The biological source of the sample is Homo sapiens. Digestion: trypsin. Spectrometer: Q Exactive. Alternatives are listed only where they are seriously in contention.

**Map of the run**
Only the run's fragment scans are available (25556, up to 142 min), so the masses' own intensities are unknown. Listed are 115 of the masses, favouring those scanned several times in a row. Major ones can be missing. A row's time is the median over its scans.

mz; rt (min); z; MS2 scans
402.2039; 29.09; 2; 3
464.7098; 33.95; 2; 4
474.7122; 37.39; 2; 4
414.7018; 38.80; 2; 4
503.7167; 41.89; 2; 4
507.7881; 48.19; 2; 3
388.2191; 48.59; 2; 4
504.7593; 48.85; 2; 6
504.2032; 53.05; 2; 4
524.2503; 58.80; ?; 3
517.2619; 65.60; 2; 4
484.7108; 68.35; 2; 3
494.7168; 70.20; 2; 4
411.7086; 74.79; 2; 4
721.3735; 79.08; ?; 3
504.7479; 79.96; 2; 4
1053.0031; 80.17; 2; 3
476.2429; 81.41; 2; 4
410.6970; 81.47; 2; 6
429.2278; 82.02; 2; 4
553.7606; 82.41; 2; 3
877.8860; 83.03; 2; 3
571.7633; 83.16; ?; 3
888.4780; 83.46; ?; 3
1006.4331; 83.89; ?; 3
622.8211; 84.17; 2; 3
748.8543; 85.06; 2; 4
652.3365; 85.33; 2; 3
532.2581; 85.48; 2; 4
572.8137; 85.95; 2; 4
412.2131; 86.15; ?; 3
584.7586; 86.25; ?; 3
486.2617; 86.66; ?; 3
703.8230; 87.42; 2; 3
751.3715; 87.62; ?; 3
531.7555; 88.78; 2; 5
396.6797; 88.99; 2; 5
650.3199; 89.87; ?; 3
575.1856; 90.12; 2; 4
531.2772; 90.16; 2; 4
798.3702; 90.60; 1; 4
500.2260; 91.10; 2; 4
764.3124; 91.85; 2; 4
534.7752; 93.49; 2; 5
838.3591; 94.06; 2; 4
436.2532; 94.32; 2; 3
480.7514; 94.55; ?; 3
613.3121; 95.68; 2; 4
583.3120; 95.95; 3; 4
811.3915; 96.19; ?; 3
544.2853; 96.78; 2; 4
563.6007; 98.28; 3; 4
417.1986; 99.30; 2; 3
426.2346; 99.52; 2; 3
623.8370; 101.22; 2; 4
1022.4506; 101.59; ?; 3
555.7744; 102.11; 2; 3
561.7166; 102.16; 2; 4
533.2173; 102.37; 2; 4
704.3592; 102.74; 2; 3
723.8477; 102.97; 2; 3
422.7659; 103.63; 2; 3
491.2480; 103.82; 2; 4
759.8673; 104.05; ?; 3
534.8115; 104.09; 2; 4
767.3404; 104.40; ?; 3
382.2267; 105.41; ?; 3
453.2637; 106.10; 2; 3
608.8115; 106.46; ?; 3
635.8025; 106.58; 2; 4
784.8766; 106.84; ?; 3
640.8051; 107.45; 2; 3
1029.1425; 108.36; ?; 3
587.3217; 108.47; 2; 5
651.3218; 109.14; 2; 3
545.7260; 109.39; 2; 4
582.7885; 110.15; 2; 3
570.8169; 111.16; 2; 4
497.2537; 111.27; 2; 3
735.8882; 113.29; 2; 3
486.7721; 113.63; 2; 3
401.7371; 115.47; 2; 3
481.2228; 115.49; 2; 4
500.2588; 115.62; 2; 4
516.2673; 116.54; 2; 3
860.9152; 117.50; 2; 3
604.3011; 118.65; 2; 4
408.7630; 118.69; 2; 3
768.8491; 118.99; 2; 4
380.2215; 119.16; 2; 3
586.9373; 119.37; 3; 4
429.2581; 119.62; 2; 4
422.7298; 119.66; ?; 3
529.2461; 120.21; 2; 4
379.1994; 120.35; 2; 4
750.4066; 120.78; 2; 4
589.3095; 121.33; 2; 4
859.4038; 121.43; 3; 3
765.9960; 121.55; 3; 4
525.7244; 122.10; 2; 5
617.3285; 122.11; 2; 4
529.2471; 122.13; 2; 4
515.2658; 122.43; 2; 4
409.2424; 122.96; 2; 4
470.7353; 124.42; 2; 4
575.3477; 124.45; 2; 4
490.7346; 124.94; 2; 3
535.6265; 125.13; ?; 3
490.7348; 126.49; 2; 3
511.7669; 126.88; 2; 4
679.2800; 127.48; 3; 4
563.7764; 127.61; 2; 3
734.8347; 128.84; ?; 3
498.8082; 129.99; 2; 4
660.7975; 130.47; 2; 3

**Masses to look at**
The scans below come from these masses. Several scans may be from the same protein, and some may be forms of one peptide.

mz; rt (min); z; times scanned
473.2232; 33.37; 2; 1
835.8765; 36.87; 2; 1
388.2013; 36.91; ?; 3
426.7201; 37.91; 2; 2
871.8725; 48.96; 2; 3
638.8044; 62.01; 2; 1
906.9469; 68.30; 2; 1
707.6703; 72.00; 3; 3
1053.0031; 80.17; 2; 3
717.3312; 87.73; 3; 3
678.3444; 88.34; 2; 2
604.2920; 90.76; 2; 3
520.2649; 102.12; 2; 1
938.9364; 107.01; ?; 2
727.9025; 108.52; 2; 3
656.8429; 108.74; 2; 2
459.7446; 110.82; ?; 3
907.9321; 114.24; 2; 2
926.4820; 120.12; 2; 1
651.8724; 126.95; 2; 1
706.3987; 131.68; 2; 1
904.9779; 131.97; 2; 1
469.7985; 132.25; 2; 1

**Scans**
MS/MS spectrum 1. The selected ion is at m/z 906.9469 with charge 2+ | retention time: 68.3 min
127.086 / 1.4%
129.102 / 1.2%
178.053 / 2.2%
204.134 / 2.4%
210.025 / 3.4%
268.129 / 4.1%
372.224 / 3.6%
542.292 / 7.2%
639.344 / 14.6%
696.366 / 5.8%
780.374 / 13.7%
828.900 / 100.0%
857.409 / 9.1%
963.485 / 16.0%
Sequence: VGPP(+15.99)GPSGNAGPP(+15.99)GPP(+15.99)GPAGK, probability 35%; something unlisted, probability 65%
Protein: Collagen alpha-1(I) chain (COL1A1, P02452), if the peptide is right
Annotation: [(129.102, "a2"), (204.134, "y2"), (268.129, "GPP(+15.99) internal"), (372.224, "y4"), (542.292, "y6"), (639.344, "y7"), (696.366, "y8"), (780.374, "y18++"), (828.900, "y19++"), (857.409, "y20++"), (963.485, "y11")]

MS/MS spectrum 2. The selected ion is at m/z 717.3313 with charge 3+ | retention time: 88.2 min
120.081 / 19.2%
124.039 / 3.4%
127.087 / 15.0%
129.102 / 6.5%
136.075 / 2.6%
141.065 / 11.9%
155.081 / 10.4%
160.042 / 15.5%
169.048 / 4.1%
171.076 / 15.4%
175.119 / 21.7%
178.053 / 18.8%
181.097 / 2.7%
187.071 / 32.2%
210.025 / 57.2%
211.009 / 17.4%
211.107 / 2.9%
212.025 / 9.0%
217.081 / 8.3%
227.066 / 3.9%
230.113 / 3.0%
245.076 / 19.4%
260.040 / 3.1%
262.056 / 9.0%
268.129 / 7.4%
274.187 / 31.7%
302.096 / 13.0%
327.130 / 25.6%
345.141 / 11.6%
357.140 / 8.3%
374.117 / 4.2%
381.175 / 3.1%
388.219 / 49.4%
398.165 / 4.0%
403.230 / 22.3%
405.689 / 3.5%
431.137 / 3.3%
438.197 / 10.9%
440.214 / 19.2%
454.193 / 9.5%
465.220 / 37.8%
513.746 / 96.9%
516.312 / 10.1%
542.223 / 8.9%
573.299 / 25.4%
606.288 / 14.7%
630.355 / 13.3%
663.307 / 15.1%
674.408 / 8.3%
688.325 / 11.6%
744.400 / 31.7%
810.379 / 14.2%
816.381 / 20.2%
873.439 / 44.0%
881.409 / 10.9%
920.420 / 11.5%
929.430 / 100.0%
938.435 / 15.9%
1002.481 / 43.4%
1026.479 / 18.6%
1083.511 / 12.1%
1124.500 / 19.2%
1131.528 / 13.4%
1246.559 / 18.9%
Sequence: GEP(+15.99)GPP(+15.99)GPAGFAGPP(+15.99)GADGQP(+15.99)GAK, probability 35%; something unlisted, probability 65%
Protein: Collagen alpha-1(I) chain (COL1A1, P02452), if the peptide is right
Annotation: [(120.081, "imm F"), (129.102, "y1-H2O"), (187.071, "b2"), (268.129, "P(+15.99)GP internal"), (357.140, "b4"), (381.175, "P(+15.99)GPP(+15.99) internal"), (388.219, "y4"), (438.197, "P(+15.99)GPP(+15.99)G internal"), (454.193, "b5"), (465.220, "y10++"), (513.746, "y11++"), (542.223, "P(+15.99)GADGQ internal"), (573.299, "y6"), (688.325, "y7"), (816.381, "y9"), (929.430, "y10"), (1026.479, "y11"), (1083.511, "y12"), (1124.500, "b13")]

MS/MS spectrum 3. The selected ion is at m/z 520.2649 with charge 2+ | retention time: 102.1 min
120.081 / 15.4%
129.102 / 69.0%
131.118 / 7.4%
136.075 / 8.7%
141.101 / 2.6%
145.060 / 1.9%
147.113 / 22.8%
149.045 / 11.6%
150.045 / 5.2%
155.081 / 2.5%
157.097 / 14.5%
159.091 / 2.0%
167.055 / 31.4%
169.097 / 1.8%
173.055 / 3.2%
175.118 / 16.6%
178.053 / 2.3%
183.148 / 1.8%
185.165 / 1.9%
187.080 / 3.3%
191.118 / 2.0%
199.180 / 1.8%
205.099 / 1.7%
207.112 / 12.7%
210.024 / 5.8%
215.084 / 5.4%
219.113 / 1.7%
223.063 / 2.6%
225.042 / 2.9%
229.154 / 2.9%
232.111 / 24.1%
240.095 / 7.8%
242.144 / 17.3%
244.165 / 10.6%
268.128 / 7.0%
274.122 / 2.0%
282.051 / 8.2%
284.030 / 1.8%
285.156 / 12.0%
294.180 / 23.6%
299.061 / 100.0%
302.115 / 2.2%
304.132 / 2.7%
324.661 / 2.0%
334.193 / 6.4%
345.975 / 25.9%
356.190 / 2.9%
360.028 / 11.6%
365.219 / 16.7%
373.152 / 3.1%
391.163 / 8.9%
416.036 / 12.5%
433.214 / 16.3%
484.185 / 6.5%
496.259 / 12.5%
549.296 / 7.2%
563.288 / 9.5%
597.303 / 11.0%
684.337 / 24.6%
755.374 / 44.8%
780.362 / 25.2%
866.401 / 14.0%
Sequence: (+43.01)-IQASTMAFK, probability 90%
Protein: Transgelin-2 (TAGLN2, P37802)
Annotation: [(120.081, "imm F"), (129.102, "a1"), (147.113, "y1"), (157.097, "b1"), (191.118, "AF-CO internal"), (219.113, "AF internal"), (268.128, "b2-NH3"), (285.156, "b2"), (294.180, "y2"), (304.132, "TMA internal"), (356.190, "b3"), (365.219, "y3"), (391.163, "ASTM internal"), (433.214, "y8-H2O++"), (496.259, "y4"), (597.303, "y5"), (684.337, "y6"), (755.374, "y7"), (866.401, "y8-NH3")]

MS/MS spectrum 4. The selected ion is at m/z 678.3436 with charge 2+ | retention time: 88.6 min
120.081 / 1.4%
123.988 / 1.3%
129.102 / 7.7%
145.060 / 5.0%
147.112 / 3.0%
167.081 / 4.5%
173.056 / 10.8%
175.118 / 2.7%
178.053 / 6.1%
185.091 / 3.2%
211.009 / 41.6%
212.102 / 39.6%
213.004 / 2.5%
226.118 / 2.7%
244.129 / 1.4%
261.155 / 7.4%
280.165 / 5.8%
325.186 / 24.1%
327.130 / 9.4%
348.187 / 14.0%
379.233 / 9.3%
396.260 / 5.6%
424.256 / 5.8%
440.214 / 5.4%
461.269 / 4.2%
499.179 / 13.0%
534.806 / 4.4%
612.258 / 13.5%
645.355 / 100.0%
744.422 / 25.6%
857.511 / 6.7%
Sequence: (+43.01)-EDPNLVPSISNK, probability 90%
Protein: Cytochrome c oxidase subunit 5B, mitochondrial (COX5B, P10606)
Annotation: [(129.102, "y1-H2O"), (145.060, "a1"), (147.112, "y1"), (167.081, "PS-H2O internal"), (173.056, "b1"), (185.091, "PS internal"), (212.102, "PN internal"), (244.129, "y2-NH3"), (261.155, "y2"), (325.186, "PNL internal"), (327.130, "DPN internal"), (348.187, "y3"), (424.256, "PNLV internal"), (440.214, "DPNL internal"), (461.269, "y4"), (499.179, "b4"), (534.806, "y10++"), (612.258, "b5"), (645.355, "y6"), (744.422, "y7"), (857.511, "y8")]

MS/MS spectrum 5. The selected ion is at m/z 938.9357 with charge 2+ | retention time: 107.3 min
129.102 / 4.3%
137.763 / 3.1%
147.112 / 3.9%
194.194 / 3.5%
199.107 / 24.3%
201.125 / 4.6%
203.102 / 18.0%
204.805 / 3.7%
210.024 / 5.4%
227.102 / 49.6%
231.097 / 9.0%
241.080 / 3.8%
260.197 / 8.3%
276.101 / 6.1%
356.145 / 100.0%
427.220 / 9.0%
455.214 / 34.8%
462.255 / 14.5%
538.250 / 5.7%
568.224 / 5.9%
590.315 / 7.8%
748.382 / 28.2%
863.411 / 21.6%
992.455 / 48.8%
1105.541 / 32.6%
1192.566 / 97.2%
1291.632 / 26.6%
Sequence: TEPEEVSIEDSAQSDLK, probability 99%
Protein: Gamma-interferon-inducible protein 16 (IFI16, Q16666)
Annotation: [(129.102, "y1-H2O"), (147.112, "y1"), (199.107, "EP-CO internal"), (201.125, "SI internal"), (203.102, "a2"), (227.102, "EP internal"), (231.097, "b2"), (260.197, "y2"), (356.145, "EPE internal"), (455.214, "PEEV internal"), (462.255, "y4"), (568.224, "b5-H2O"), (590.315, "y5"), (748.382, "y7"), (863.411, "y8"), (992.455, "y9"), (1105.541, "y10"), (1192.566, "y11"), (1291.632, "y12")]

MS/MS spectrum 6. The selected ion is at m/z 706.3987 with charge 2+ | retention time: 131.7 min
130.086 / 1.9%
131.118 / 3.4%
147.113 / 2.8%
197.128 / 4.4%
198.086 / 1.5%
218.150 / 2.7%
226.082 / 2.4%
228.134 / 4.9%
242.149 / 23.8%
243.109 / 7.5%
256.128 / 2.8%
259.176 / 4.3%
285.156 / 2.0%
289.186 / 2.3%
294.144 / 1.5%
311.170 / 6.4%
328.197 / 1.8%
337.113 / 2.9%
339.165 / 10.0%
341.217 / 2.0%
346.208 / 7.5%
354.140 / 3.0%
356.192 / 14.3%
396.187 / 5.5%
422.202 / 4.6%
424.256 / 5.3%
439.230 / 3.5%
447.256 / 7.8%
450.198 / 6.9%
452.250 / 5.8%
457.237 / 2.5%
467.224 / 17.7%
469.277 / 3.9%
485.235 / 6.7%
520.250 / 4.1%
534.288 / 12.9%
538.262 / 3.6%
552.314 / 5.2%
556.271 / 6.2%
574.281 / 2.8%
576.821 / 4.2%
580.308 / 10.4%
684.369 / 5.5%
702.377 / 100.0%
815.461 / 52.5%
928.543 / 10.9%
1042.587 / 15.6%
Sequence: GALQNIIPASTGAAK, probability 99%
Protein: Glyceraldehyde-3-phosphate dehydrogenase (GAPDH, P04406)
Annotation: [(130.086, "y1-NH3"), (147.113, "y1"), (218.150, "y2"), (228.134, "NI internal"), (242.149, "b3"), (243.109, "QN internal"), (256.128, "PAS internal"), (289.186, "y3"), (328.197, "y4-H2O"), (341.217, "NII internal"), (346.208, "y4"), (356.192, "LQN internal"), (447.256, "y5"), (467.224, "b5-NH3"), (469.277, "LQNI internal"), (485.235, "PASTGA internal"), (534.288, "y6"), (576.821, "y12-H2O++"), (580.308, "b6-NH3"), (684.369, "y8-H2O"), (702.377, "y8"), (815.461, "y9"), (928.543, "y10"), (1042.587, "y11")]

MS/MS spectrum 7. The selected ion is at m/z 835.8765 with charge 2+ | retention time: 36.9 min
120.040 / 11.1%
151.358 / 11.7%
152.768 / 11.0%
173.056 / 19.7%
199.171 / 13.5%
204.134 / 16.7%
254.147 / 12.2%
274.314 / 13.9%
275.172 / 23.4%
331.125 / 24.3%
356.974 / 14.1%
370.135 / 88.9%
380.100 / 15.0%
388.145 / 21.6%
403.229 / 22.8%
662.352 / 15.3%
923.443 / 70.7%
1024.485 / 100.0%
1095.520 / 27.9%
Sequence: (+43.01)-EGTGSTATSSSSTAGAAGK, probability 90%
Protein: Eukaryotic translation initiation factor 3 subunit H (EIF3H, O15372)
Annotation: [(173.056, "b1"), (204.134, "y2"), (275.172, "y3"), (331.125, "b3"), (370.135, "b4-H2O"), (388.145, "b4"), (403.229, "y5"), (662.352, "y8"), (923.443, "y11"), (1024.485, "y12"), (1095.520, "y13")]

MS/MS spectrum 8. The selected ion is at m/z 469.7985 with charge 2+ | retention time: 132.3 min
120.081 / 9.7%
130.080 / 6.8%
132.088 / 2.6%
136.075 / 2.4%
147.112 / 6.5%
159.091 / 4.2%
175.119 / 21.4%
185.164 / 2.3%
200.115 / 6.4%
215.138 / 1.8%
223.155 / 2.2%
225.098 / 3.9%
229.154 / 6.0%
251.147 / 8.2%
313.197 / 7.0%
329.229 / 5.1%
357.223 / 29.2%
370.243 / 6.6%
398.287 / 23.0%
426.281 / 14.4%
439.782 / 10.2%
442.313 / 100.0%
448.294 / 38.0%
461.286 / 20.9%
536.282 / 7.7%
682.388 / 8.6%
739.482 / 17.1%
Sequence: (+43.01)-RLIQIPR, probability 85%; something unlisted, probability 15%
Protein: Huntingtin-interacting protein 1-related protein (HIP1R, O75146)
Annotation: [(175.119, "y1"), (200.115, "b1"), (313.197, "b2"), (370.243, "y6++"), (398.287, "a3"), (426.281, "b3"), (461.286, "precursor-NH3++"), (739.482, "y6")]

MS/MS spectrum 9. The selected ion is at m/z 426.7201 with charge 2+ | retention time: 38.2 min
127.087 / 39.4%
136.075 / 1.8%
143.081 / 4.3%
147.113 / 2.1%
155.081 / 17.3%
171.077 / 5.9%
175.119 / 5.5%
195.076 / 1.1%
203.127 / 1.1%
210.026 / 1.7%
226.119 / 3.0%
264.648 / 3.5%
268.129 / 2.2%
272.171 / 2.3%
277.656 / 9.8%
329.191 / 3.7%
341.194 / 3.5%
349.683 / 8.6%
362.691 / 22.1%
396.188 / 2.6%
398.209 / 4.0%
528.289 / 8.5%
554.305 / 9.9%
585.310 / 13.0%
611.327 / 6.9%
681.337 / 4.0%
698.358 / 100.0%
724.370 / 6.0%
Sequence: unassigned

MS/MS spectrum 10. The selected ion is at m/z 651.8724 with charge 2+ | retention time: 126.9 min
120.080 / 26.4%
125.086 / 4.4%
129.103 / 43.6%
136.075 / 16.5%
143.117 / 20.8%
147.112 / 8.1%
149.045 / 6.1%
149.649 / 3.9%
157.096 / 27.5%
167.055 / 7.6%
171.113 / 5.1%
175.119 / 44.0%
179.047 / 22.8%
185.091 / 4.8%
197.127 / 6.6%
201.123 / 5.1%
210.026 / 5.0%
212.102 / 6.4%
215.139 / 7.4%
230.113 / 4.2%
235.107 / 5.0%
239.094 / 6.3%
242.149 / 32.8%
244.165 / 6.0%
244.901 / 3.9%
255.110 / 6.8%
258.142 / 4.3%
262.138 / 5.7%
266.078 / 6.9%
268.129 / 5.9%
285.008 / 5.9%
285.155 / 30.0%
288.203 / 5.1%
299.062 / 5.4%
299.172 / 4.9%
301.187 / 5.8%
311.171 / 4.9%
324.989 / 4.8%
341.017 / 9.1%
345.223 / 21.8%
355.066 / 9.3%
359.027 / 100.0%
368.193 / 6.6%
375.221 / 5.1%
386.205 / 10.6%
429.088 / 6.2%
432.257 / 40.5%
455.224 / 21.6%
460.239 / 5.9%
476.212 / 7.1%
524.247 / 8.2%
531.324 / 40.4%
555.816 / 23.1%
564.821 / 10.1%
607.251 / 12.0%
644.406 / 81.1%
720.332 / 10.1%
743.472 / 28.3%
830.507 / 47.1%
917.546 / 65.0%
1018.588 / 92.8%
Sequence: (+43.01)-LQTSSVLVSGLR, probability 90%
Protein: Ubiquitin-like modifier-activating enzyme 1 (UBA1, P22314)
Annotation: [(129.103, "a1"), (143.117, "GL-CO internal"), (157.096, "b1"), (171.113, "GL internal"), (175.119, "y1"), (212.102, "QT-H2O internal"), (230.113, "QT internal"), (258.142, "SGL internal"), (268.129, "b2-NH3"), (285.155, "b2"), (288.203, "y2"), (345.223, "y3"), (368.193, "b3-H2O"), (386.205, "b3"), (432.257, "y4"), (455.224, "b4-H2O"), (531.324, "y5"), (564.821, "y11-H2O++"), (644.406, "y6"), (743.472, "y7"), (830.507, "y8"), (917.546, "y9"), (1018.588, "y10")]

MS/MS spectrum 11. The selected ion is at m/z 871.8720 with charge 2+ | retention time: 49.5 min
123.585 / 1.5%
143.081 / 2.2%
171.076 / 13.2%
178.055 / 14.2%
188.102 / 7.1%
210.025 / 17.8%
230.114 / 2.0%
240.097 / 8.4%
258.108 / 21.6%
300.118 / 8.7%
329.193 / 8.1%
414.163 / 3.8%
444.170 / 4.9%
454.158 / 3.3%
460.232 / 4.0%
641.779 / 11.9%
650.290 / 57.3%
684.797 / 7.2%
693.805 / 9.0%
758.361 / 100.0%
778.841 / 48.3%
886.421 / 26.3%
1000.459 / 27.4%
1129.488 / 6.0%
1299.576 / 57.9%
Sequence: GEP(+15.99)GSP(+15.99)GENGAP(+15.99)GQMGPR, probability 75%; something unlisted, probability 25%
Protein: Collagen alpha-1(I) chain (COL1A1, P02452), if the peptide is right
Annotation: [(143.081, "P(+15.99)G-CO internal"), (171.076, "P(+15.99)G internal"), (240.097, "P(+15.99)GS-H2O internal"), (258.108, "P(+15.99)GS internal"), (300.118, "b3"), (329.193, "y3"), (414.163, "P(+15.99)GEN internal"), (444.170, "b5"), (460.232, "y4"), (641.779, "y13-NH3++"), (650.290, "y13++"), (684.797, "y14-H2O++"), (693.805, "y14++"), (758.361, "y7"), (778.841, "y16++"), (886.421, "y9"), (1000.459, "y10"), (1299.576, "y13")]

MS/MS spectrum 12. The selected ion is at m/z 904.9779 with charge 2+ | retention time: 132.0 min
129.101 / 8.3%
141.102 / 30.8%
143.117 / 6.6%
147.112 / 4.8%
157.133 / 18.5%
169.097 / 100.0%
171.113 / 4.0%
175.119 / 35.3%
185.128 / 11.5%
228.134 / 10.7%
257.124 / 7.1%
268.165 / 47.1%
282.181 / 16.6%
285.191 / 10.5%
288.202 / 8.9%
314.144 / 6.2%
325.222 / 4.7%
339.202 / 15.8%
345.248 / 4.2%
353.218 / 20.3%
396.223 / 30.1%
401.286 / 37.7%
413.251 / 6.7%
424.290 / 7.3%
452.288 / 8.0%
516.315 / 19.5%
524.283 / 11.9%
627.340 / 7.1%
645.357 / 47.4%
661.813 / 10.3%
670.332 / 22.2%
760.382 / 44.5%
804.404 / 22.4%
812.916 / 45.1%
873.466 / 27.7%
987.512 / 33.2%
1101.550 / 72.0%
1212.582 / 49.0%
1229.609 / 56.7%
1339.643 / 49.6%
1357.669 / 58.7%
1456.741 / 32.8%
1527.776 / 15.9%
Sequence: ALPAVQQNNLDEDLIR, probability 99%
Protein: Ubiquitin-like modifier-activating enzyme 1 (UBA1, P22314)
Annotation: [(141.102, "PA-CO internal"), (143.117, "AV-CO internal"), (157.133, "a2"), (169.097, "PA internal"), (171.113, "AV internal"), (175.119, "y1"), (185.128, "b2"), (228.134, "VQ internal"), (257.124, "QQ internal"), (268.165, "PAV internal"), (282.181, "b3"), (288.202, "y2"), (325.222, "a4"), (353.218, "b4"), (396.223, "PAVQ internal"), (401.286, "y3"), (424.290, "a5"), (452.288, "b5"), (516.315, "y4"), (524.283, "PAVQQ internal"), (627.340, "y5-H2O"), (645.357, "y5"), (670.332, "y11-H2O++"), (760.382, "y6"), (804.404, "y14-NH3++"), (812.916, "y14++"), (873.466, "y7"), (987.512, "y8"), (1101.550, "y9"), (1212.582, "y10-NH3"), (1229.609, "y10"), (1357.669, "y11"), (1456.741, "y12"), (1527.776, "y13")]

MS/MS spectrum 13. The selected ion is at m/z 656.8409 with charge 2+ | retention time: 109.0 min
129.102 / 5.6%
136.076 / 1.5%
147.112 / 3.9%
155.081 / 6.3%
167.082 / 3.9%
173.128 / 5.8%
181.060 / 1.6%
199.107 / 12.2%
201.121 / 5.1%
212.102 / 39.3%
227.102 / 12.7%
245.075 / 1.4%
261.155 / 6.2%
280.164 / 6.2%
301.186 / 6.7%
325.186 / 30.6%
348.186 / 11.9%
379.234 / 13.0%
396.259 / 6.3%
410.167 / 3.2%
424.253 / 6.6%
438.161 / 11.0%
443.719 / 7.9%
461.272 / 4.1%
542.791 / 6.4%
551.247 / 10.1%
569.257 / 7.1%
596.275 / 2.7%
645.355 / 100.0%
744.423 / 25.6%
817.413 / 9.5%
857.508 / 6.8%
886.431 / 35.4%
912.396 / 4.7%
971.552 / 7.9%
Relative to scan 4, the neutral mass is about 43.01 Da lighter. Recurring here: scan 4's y1, y2, y3, y4, y6, y7 and y8. Shifted by that mass: that scan's b5 to 569.257.
Sequence: EDPNLVPSISNK, probability 99%
Protein: Cytochrome c oxidase subunit 5B, mitochondrial (COX5B, P10606)
Annotation: [(129.102, "y1-H2O"), (147.112, "y1"), (173.128, "SI-CO internal"), (201.121, "SI internal"), (212.102, "PN internal"), (245.075, "b2"), (261.155, "y2"), (325.186, "PNL internal"), (348.186, "y3"), (424.253, "PNLV internal"), (438.161, "b4-H2O"), (461.272, "y4"), (551.247, "b5-H2O"), (569.257, "b5"), (645.355, "y6"), (744.423, "y7"), (857.508, "y8"), (971.552, "y9")]

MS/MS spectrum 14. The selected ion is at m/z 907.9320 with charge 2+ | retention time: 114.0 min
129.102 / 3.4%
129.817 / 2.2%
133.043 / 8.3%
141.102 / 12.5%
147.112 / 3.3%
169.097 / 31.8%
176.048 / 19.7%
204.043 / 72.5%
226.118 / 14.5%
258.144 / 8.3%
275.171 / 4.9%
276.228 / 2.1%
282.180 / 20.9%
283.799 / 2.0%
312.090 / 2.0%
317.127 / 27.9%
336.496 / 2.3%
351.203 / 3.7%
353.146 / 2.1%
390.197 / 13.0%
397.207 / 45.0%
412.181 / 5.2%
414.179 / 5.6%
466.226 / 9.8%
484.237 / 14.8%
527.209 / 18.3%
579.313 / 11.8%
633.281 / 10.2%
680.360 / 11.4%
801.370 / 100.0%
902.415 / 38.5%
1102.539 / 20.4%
Sequence: (+43.01)-C(+57.02)IPALDSLTPANEDQK, probability 90%
Protein: 60 kDa heat shock protein, mitochondrial (HSPD1, P10809)
Annotation: [(129.102, "y1-H2O"), (133.043, "imm C(cam)"), (141.102, "PA-CO internal"), (147.112, "y1"), (169.097, "PA internal"), (176.048, "a1"), (204.043, "b1"), (258.144, "y2-NH3"), (275.171, "y2"), (282.180, "IPA internal"), (317.127, "b2"), (390.197, "y3"), (397.207, "PALD internal"), (412.181, "PANE internal"), (414.179, "b3"), (484.237, "PALDS internal"), (527.209, "PANED internal"), (633.281, "y5"), (801.370, "y7"), (902.415, "y8"), (1102.539, "y10")]

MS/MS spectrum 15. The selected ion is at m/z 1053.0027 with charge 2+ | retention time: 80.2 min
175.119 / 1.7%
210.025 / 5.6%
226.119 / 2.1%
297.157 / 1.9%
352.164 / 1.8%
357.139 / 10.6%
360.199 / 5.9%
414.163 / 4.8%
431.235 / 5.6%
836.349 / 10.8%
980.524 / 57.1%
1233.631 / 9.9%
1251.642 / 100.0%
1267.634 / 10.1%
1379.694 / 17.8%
Sequence: GSP(+15.99)GADGPAGAP(+15.99)GTPGPQGIAGQR, probability 30%; something unlisted, probability 70%
Protein: Collagen alpha-1(I) chain (COL1A1, P02452), if the peptide is right
Annotation: [(175.119, "y1"), (226.119, "PQ internal"), (297.157, "PAGA internal"), (357.139, "P(+15.99)GAD internal"), (360.199, "y3"), (414.163, "P(+15.99)GADG internal"), (431.235, "y4"), (836.349, "b11-H2O"), (980.524, "y10"), (1233.631, "y13-H2O"), (1251.642, "y13"), (1379.694, "y15")]

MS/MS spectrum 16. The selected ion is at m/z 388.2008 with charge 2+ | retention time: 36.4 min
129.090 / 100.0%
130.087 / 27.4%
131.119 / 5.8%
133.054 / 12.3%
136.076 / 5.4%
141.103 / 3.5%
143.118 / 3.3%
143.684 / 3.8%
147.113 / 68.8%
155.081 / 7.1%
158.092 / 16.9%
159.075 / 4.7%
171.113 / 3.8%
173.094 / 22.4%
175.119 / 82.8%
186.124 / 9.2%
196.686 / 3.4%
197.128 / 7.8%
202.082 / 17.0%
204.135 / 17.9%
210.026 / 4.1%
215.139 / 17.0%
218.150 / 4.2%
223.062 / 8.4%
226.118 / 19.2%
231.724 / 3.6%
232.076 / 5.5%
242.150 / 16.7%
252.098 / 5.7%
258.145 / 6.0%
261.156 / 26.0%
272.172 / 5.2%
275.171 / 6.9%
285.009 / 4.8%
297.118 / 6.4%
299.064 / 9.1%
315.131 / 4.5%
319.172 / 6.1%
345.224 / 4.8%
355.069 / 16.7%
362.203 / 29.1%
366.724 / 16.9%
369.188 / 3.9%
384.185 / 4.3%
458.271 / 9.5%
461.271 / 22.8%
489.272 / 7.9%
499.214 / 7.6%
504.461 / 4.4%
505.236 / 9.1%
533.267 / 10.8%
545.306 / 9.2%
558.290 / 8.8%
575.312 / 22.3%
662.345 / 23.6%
Sequence: (+42.01)-ASNVTNK, probability 99%
Protein: Heterogeneous nuclear ribonucleoproteins C1/C2 (HNRNPC, P07910) (or a close relative)
Annotation: [(130.087, "y1-NH3"), (147.113, "y1"), (173.094, "a2"), (261.156, "y2"), (297.118, "b3-H2O"), (315.131, "b3"), (362.203, "y3"), (461.271, "y4"), (558.290, "y5-NH3"), (575.312, "y5"), (662.345, "y6")]

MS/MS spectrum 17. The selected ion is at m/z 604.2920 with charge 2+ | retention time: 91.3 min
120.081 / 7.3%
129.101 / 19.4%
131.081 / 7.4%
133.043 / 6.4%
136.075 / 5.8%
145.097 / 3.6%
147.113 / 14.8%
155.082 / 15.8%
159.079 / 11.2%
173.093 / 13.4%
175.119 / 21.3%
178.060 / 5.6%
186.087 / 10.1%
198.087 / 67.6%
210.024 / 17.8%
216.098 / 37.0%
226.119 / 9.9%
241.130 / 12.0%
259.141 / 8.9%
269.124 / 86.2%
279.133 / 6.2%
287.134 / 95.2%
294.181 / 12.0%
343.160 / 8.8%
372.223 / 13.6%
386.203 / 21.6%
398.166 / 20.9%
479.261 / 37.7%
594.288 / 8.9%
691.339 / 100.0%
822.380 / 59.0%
Sequence: (+43.01)-ATAVMPDGQFK, probability 90%
Protein: Peroxiredoxin-1 (PRDX1, Q06830)
Annotation: [(120.081, "imm F"), (129.101, "y1-H2O"), (145.097, "TA-CO internal"), (147.113, "y1"), (155.082, "TA-H2O internal"), (173.093, "TA internal"), (186.087, "GQ internal"), (198.087, "b2-H2O"), (216.098, "b2"), (259.141, "a3"), (269.124, "b3-H2O"), (287.134, "b3"), (294.181, "y2"), (386.203, "b4"), (398.166, "PDGQ internal"), (479.261, "y4"), (594.288, "y5"), (691.339, "y6"), (822.380, "y7")]

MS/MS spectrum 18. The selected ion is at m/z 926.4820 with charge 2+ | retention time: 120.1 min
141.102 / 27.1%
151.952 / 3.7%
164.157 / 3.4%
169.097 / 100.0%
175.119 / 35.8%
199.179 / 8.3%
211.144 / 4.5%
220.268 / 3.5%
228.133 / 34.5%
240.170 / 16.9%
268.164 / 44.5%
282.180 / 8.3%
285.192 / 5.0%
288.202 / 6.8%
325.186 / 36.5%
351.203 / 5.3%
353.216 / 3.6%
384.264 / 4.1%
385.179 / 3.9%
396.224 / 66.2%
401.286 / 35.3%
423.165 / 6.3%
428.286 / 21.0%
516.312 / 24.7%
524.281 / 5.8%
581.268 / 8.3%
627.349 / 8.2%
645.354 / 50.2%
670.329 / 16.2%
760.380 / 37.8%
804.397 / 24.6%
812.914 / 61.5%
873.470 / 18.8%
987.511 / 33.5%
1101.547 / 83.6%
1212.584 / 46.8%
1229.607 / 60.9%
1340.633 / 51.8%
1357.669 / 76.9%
Compared with scan 12, the neutral mass is about 43.01 Da heavier. The peaks in common include that scan's y5, y6, y7, y8, y9, y10, y11 and y14++. Moved by the same mass: scan 12's b2 to 228.133, b3 to 325.186, b4 to 396.224.
Sequence: (+43.01)-ALPAVQQNNLDEDLIR, probability 85%; something unlisted, probability 15%
Protein: Ubiquitin-like modifier-activating enzyme 1 (UBA1, P22314)
Annotation: [(141.102, "PA-CO internal"), (169.097, "PA internal"), (175.119, "y1"), (211.144, "LP internal"), (228.133, "b2"), (268.164, "PAV internal"), (282.180, "LPA internal"), (288.202, "y2"), (325.186, "b3"), (396.224, "b4"), (401.286, "y3"), (516.312, "y4"), (524.281, "PAVQQ internal"), (627.349, "y5-H2O"), (645.354, "y5"), (670.329, "y11-H2O++"), (760.380, "y6"), (804.397, "y14-NH3++"), (812.914, "y14++"), (873.470, "y7"), (987.511, "y8"), (1101.547, "y9"), (1212.584, "y10-NH3"), (1229.607, "y10"), (1340.633, "y11-NH3"), (1357.669, "y11")]

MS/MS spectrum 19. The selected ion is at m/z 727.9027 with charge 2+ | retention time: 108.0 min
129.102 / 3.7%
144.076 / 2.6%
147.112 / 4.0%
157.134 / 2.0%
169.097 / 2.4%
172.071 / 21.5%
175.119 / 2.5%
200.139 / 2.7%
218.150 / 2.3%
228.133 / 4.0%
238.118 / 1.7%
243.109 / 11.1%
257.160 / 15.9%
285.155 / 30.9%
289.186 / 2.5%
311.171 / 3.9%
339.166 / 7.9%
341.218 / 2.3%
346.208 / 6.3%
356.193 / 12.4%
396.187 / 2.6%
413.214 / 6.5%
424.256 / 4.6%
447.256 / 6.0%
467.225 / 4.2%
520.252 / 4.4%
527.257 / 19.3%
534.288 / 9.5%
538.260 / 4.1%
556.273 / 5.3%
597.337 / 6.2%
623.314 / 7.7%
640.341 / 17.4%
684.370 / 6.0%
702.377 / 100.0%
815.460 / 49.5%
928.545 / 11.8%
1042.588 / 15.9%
Relative to scan 6, this peptide measures about 43.01 Da heavier. Recurring here: scan 6's y3, y4, y5, y6, y8, y9, y10 and y11. Moved by the same mass: that scan's b3 to 285.155.
Sequence: (+43.01)-GALQNIIPASTGAAK, probability 85%; something unlisted, probability 15%
Protein: Glyceraldehyde-3-phosphate dehydrogenase (GAPDH, P04406)
Annotation: [(129.102, "y1-H2O"), (144.076, "a2"), (147.112, "y1"), (169.097, "PA internal"), (172.071, "b2"), (200.139, "y2-H2O"), (218.150, "y2"), (228.133, "NI internal"), (243.109, "QN internal"), (257.160, "a3"), (285.155, "b3"), (289.186, "y3"), (341.218, "NII internal"), (346.208, "y4"), (356.193, "LQN internal"), (396.187, "b4-NH3"), (413.214, "b4"), (447.256, "y5"), (527.257, "b5"), (534.288, "y6"), (623.314, "b6-NH3"), (640.341, "b6"), (684.370, "y8-H2O"), (702.377, "y8"), (815.460, "y9"), (928.545, "y10"), (1042.588, "y11")]

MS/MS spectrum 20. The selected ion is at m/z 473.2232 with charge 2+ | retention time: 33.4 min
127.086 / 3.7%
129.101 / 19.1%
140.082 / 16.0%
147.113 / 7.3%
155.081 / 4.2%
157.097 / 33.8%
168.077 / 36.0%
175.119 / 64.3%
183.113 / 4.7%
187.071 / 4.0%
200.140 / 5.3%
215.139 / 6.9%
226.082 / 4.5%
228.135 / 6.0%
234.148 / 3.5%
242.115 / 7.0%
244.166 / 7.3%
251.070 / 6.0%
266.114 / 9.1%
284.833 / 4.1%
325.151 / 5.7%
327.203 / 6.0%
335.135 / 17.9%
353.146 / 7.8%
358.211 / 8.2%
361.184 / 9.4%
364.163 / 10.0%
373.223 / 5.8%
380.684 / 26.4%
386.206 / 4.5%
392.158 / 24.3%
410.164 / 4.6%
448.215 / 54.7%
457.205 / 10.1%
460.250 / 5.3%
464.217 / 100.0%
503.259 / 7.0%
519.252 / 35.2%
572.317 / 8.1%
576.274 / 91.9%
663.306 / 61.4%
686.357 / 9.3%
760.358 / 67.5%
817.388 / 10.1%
Sequence: QGPSGASGER, probability 99%
Protein: Collagen alpha-1(I) chain (COL1A1, P02452)
Annotation: [(127.086, "GP-CO internal"), (155.081, "GP internal"), (168.077, "b2-H2O"), (175.119, "y1"), (187.071, "GE internal"), (242.115, "GPS internal"), (266.114, "b3-NH3"), (353.146, "b4-NH3"), (361.184, "y3"), (380.684, "y8++"), (410.164, "b5-NH3"), (448.215, "y4"), (457.205, "PSGASG internal"), (464.217, "precursor-H2O++"), (519.252, "y5"), (576.274, "y6"), (663.306, "y7"), (760.358, "y8"), (817.388, "y9")]

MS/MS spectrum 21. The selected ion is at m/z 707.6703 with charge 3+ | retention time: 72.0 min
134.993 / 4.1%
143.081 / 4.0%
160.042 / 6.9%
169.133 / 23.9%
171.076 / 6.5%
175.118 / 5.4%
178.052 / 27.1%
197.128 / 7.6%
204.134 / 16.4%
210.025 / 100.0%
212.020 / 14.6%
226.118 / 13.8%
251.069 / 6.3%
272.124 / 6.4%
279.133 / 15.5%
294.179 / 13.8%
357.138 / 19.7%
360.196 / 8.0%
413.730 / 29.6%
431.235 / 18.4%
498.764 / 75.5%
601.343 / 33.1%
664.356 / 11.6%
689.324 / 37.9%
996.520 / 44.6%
Sequence: GSP(+15.99)GADGPAGAP(+15.99)GTP(+15.99)GPQGIAGQR, probability 35%; something unlisted, probability 65%
Protein: Collagen alpha-1(I) chain (COL1A1, P02452), if the peptide is right
Annotation: [(175.118, "y1"), (226.118, "GPA internal"), (272.124, "P(+15.99)GT internal"), (357.138, "P(+15.99)GAD internal"), (360.196, "y3"), (413.730, "y8++"), (431.235, "y4"), (498.764, "y10++"), (601.343, "y6"), (996.520, "y10")]

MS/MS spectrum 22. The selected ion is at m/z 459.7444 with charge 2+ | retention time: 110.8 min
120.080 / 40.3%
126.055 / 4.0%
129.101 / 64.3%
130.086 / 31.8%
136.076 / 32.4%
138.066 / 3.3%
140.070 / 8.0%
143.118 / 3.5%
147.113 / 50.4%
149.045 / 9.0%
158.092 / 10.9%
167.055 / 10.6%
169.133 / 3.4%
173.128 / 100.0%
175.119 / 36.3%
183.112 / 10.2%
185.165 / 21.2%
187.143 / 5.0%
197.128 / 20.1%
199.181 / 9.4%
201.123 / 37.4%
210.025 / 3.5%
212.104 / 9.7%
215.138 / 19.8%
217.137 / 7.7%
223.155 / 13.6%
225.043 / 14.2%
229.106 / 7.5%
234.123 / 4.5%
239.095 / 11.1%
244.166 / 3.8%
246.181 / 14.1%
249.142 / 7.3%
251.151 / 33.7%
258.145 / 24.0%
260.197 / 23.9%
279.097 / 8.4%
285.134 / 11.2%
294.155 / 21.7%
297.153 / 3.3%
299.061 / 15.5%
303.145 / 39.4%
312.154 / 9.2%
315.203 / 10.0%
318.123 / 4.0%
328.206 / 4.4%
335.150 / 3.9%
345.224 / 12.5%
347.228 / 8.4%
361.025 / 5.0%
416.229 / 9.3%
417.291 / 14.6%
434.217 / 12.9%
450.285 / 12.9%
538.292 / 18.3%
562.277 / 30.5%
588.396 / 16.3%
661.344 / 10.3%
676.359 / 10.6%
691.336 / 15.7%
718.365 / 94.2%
Sequence: SLGVQVC(+57.02)R, probability 99%
Protein: FAD synthase (FLAD1, Q8NFF5)
Annotation: [(158.092, "y1-NH3"), (173.128, "a2"), (175.119, "y1"), (183.112, "b2-H2O"), (201.123, "b2"), (258.145, "b3"), (318.123, "y2-NH3"), (335.150, "y2"), (416.229, "y7++"), (434.217, "y3"), (562.277, "y4"), (661.344, "y5"), (718.365, "y6")]

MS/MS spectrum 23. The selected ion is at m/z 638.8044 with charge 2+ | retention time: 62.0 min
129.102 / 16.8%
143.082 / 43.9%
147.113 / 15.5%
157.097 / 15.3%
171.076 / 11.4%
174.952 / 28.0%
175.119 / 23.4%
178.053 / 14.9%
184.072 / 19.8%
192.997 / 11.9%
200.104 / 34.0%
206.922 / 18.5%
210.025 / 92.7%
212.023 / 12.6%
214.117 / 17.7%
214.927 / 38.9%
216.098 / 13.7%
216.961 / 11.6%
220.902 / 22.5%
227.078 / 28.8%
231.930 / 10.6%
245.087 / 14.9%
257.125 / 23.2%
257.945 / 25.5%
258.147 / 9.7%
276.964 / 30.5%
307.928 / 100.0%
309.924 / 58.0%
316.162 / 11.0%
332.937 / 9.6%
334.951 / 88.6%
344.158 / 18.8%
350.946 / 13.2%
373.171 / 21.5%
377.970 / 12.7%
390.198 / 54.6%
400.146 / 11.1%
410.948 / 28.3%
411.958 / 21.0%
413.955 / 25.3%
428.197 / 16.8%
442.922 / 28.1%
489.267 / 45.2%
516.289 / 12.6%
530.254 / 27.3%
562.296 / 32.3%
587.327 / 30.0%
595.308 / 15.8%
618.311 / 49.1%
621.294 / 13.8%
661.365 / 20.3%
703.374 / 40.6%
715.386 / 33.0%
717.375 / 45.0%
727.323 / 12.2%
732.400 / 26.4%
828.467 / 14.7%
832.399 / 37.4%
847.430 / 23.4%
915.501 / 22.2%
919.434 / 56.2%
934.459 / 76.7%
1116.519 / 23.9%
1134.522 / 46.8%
Sequence: (+43.01)-VGGTSDVEVNEK, probability 85%; something unlisted, probability 15%
Protein: 60 kDa heat shock protein, mitochondrial (HSPD1, P10809)
Annotation: [(129.102, "y1-H2O"), (143.082, "b1"), (147.113, "y1"), (200.104, "b2"), (216.098, "GGT internal"), (257.125, "b3"), (258.147, "y2-H2O"), (373.171, "y3-NH3"), (390.198, "y3"), (489.267, "y4"), (530.254, "y10-H2O++"), (618.311, "y5"), (717.375, "y6"), (832.399, "y7"), (919.434, "y8"), (1116.519, "y11-H2O"), (1134.522, "y11")]

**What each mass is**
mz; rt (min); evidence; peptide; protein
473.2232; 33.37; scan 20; QGPSGASGER; COL1A1
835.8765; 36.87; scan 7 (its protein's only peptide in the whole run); (+43.01)-EGTGSTATSSSSTAGAAGK; EIF3H (rests on one peptide)
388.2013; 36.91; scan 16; (+42.01)-ASNVTNK; HNRNPC (or a close relative)
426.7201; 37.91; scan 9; unassigned; -
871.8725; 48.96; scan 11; GEP(+15.99)GSP(+15.99)GENGAP(+15.99)GQMGPR (uncertain); COL1A1, if the peptide is right
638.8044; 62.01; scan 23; (+43.01)-VGGTSDVEVNEK; HSPD1
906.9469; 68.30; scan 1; VGPP(+15.99)GPSGNAGPP(+15.99)GPP(+15.99)GPAGK (only a guess); COL1A1, if the peptide is right
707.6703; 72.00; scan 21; GSP(+15.99)GADGPAGAP(+15.99)GTP(+15.99)GPQGIAGQR (only a guess); COL1A1, if the peptide is right
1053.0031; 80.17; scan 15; GSP(+15.99)GADGPAGAP(+15.99)GTPGPQGIAGQR (only a guess); COL1A1, if the peptide is right
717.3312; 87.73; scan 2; GEP(+15.99)GPP(+15.99)GPAGFAGPP(+15.99)GADGQP(+15.99)GAK (only a guess); COL1A1, if the peptide is right
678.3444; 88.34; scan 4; (+43.01)-EDPNLVPSISNK; COX5B
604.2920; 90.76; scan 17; (+43.01)-ATAVMPDGQFK; PRDX1
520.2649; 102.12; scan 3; (+43.01)-IQASTMAFK; TAGLN2
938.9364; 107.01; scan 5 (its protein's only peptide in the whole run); TEPEEVSIEDSAQSDLK; IFI16 (rests on one peptide)
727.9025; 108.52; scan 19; (+43.01)-GALQNIIPASTGAAK; GAPDH
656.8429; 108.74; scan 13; EDPNLVPSISNK; COX5B
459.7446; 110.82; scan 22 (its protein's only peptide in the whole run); SLGVQVC(+57.02)R; FLAD1 (rests on one peptide)
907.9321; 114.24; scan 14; (+43.01)-C(+57.02)IPALDSLTPANEDQK; HSPD1
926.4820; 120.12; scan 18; (+43.01)-ALPAVQQNNLDEDLIR; UBA1
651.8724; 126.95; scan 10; (+43.01)-LQTSSVLVSGLR; UBA1
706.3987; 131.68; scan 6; GALQNIIPASTGAAK; GAPDH
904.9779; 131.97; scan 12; ALPAVQQNNLDEDLIR; UBA1
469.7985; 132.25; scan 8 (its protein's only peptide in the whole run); (+43.01)-RLIQIPR; HIP1R (rests on one peptide)

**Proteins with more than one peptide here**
- Scans 10, 12 and 18: 2 peptides of Ubiquitin-like modifier-activating enzyme 1 (UBA1, P22314). These scans cover residues 70-81 and 369-384 of its 1058 residues.
- Scans 14 and 23: 2 peptides of 60 kDa heat shock protein, mitochondrial (HSPD1, P10809). These scans cover residues 406-417 and 447-462 of its 573 residues.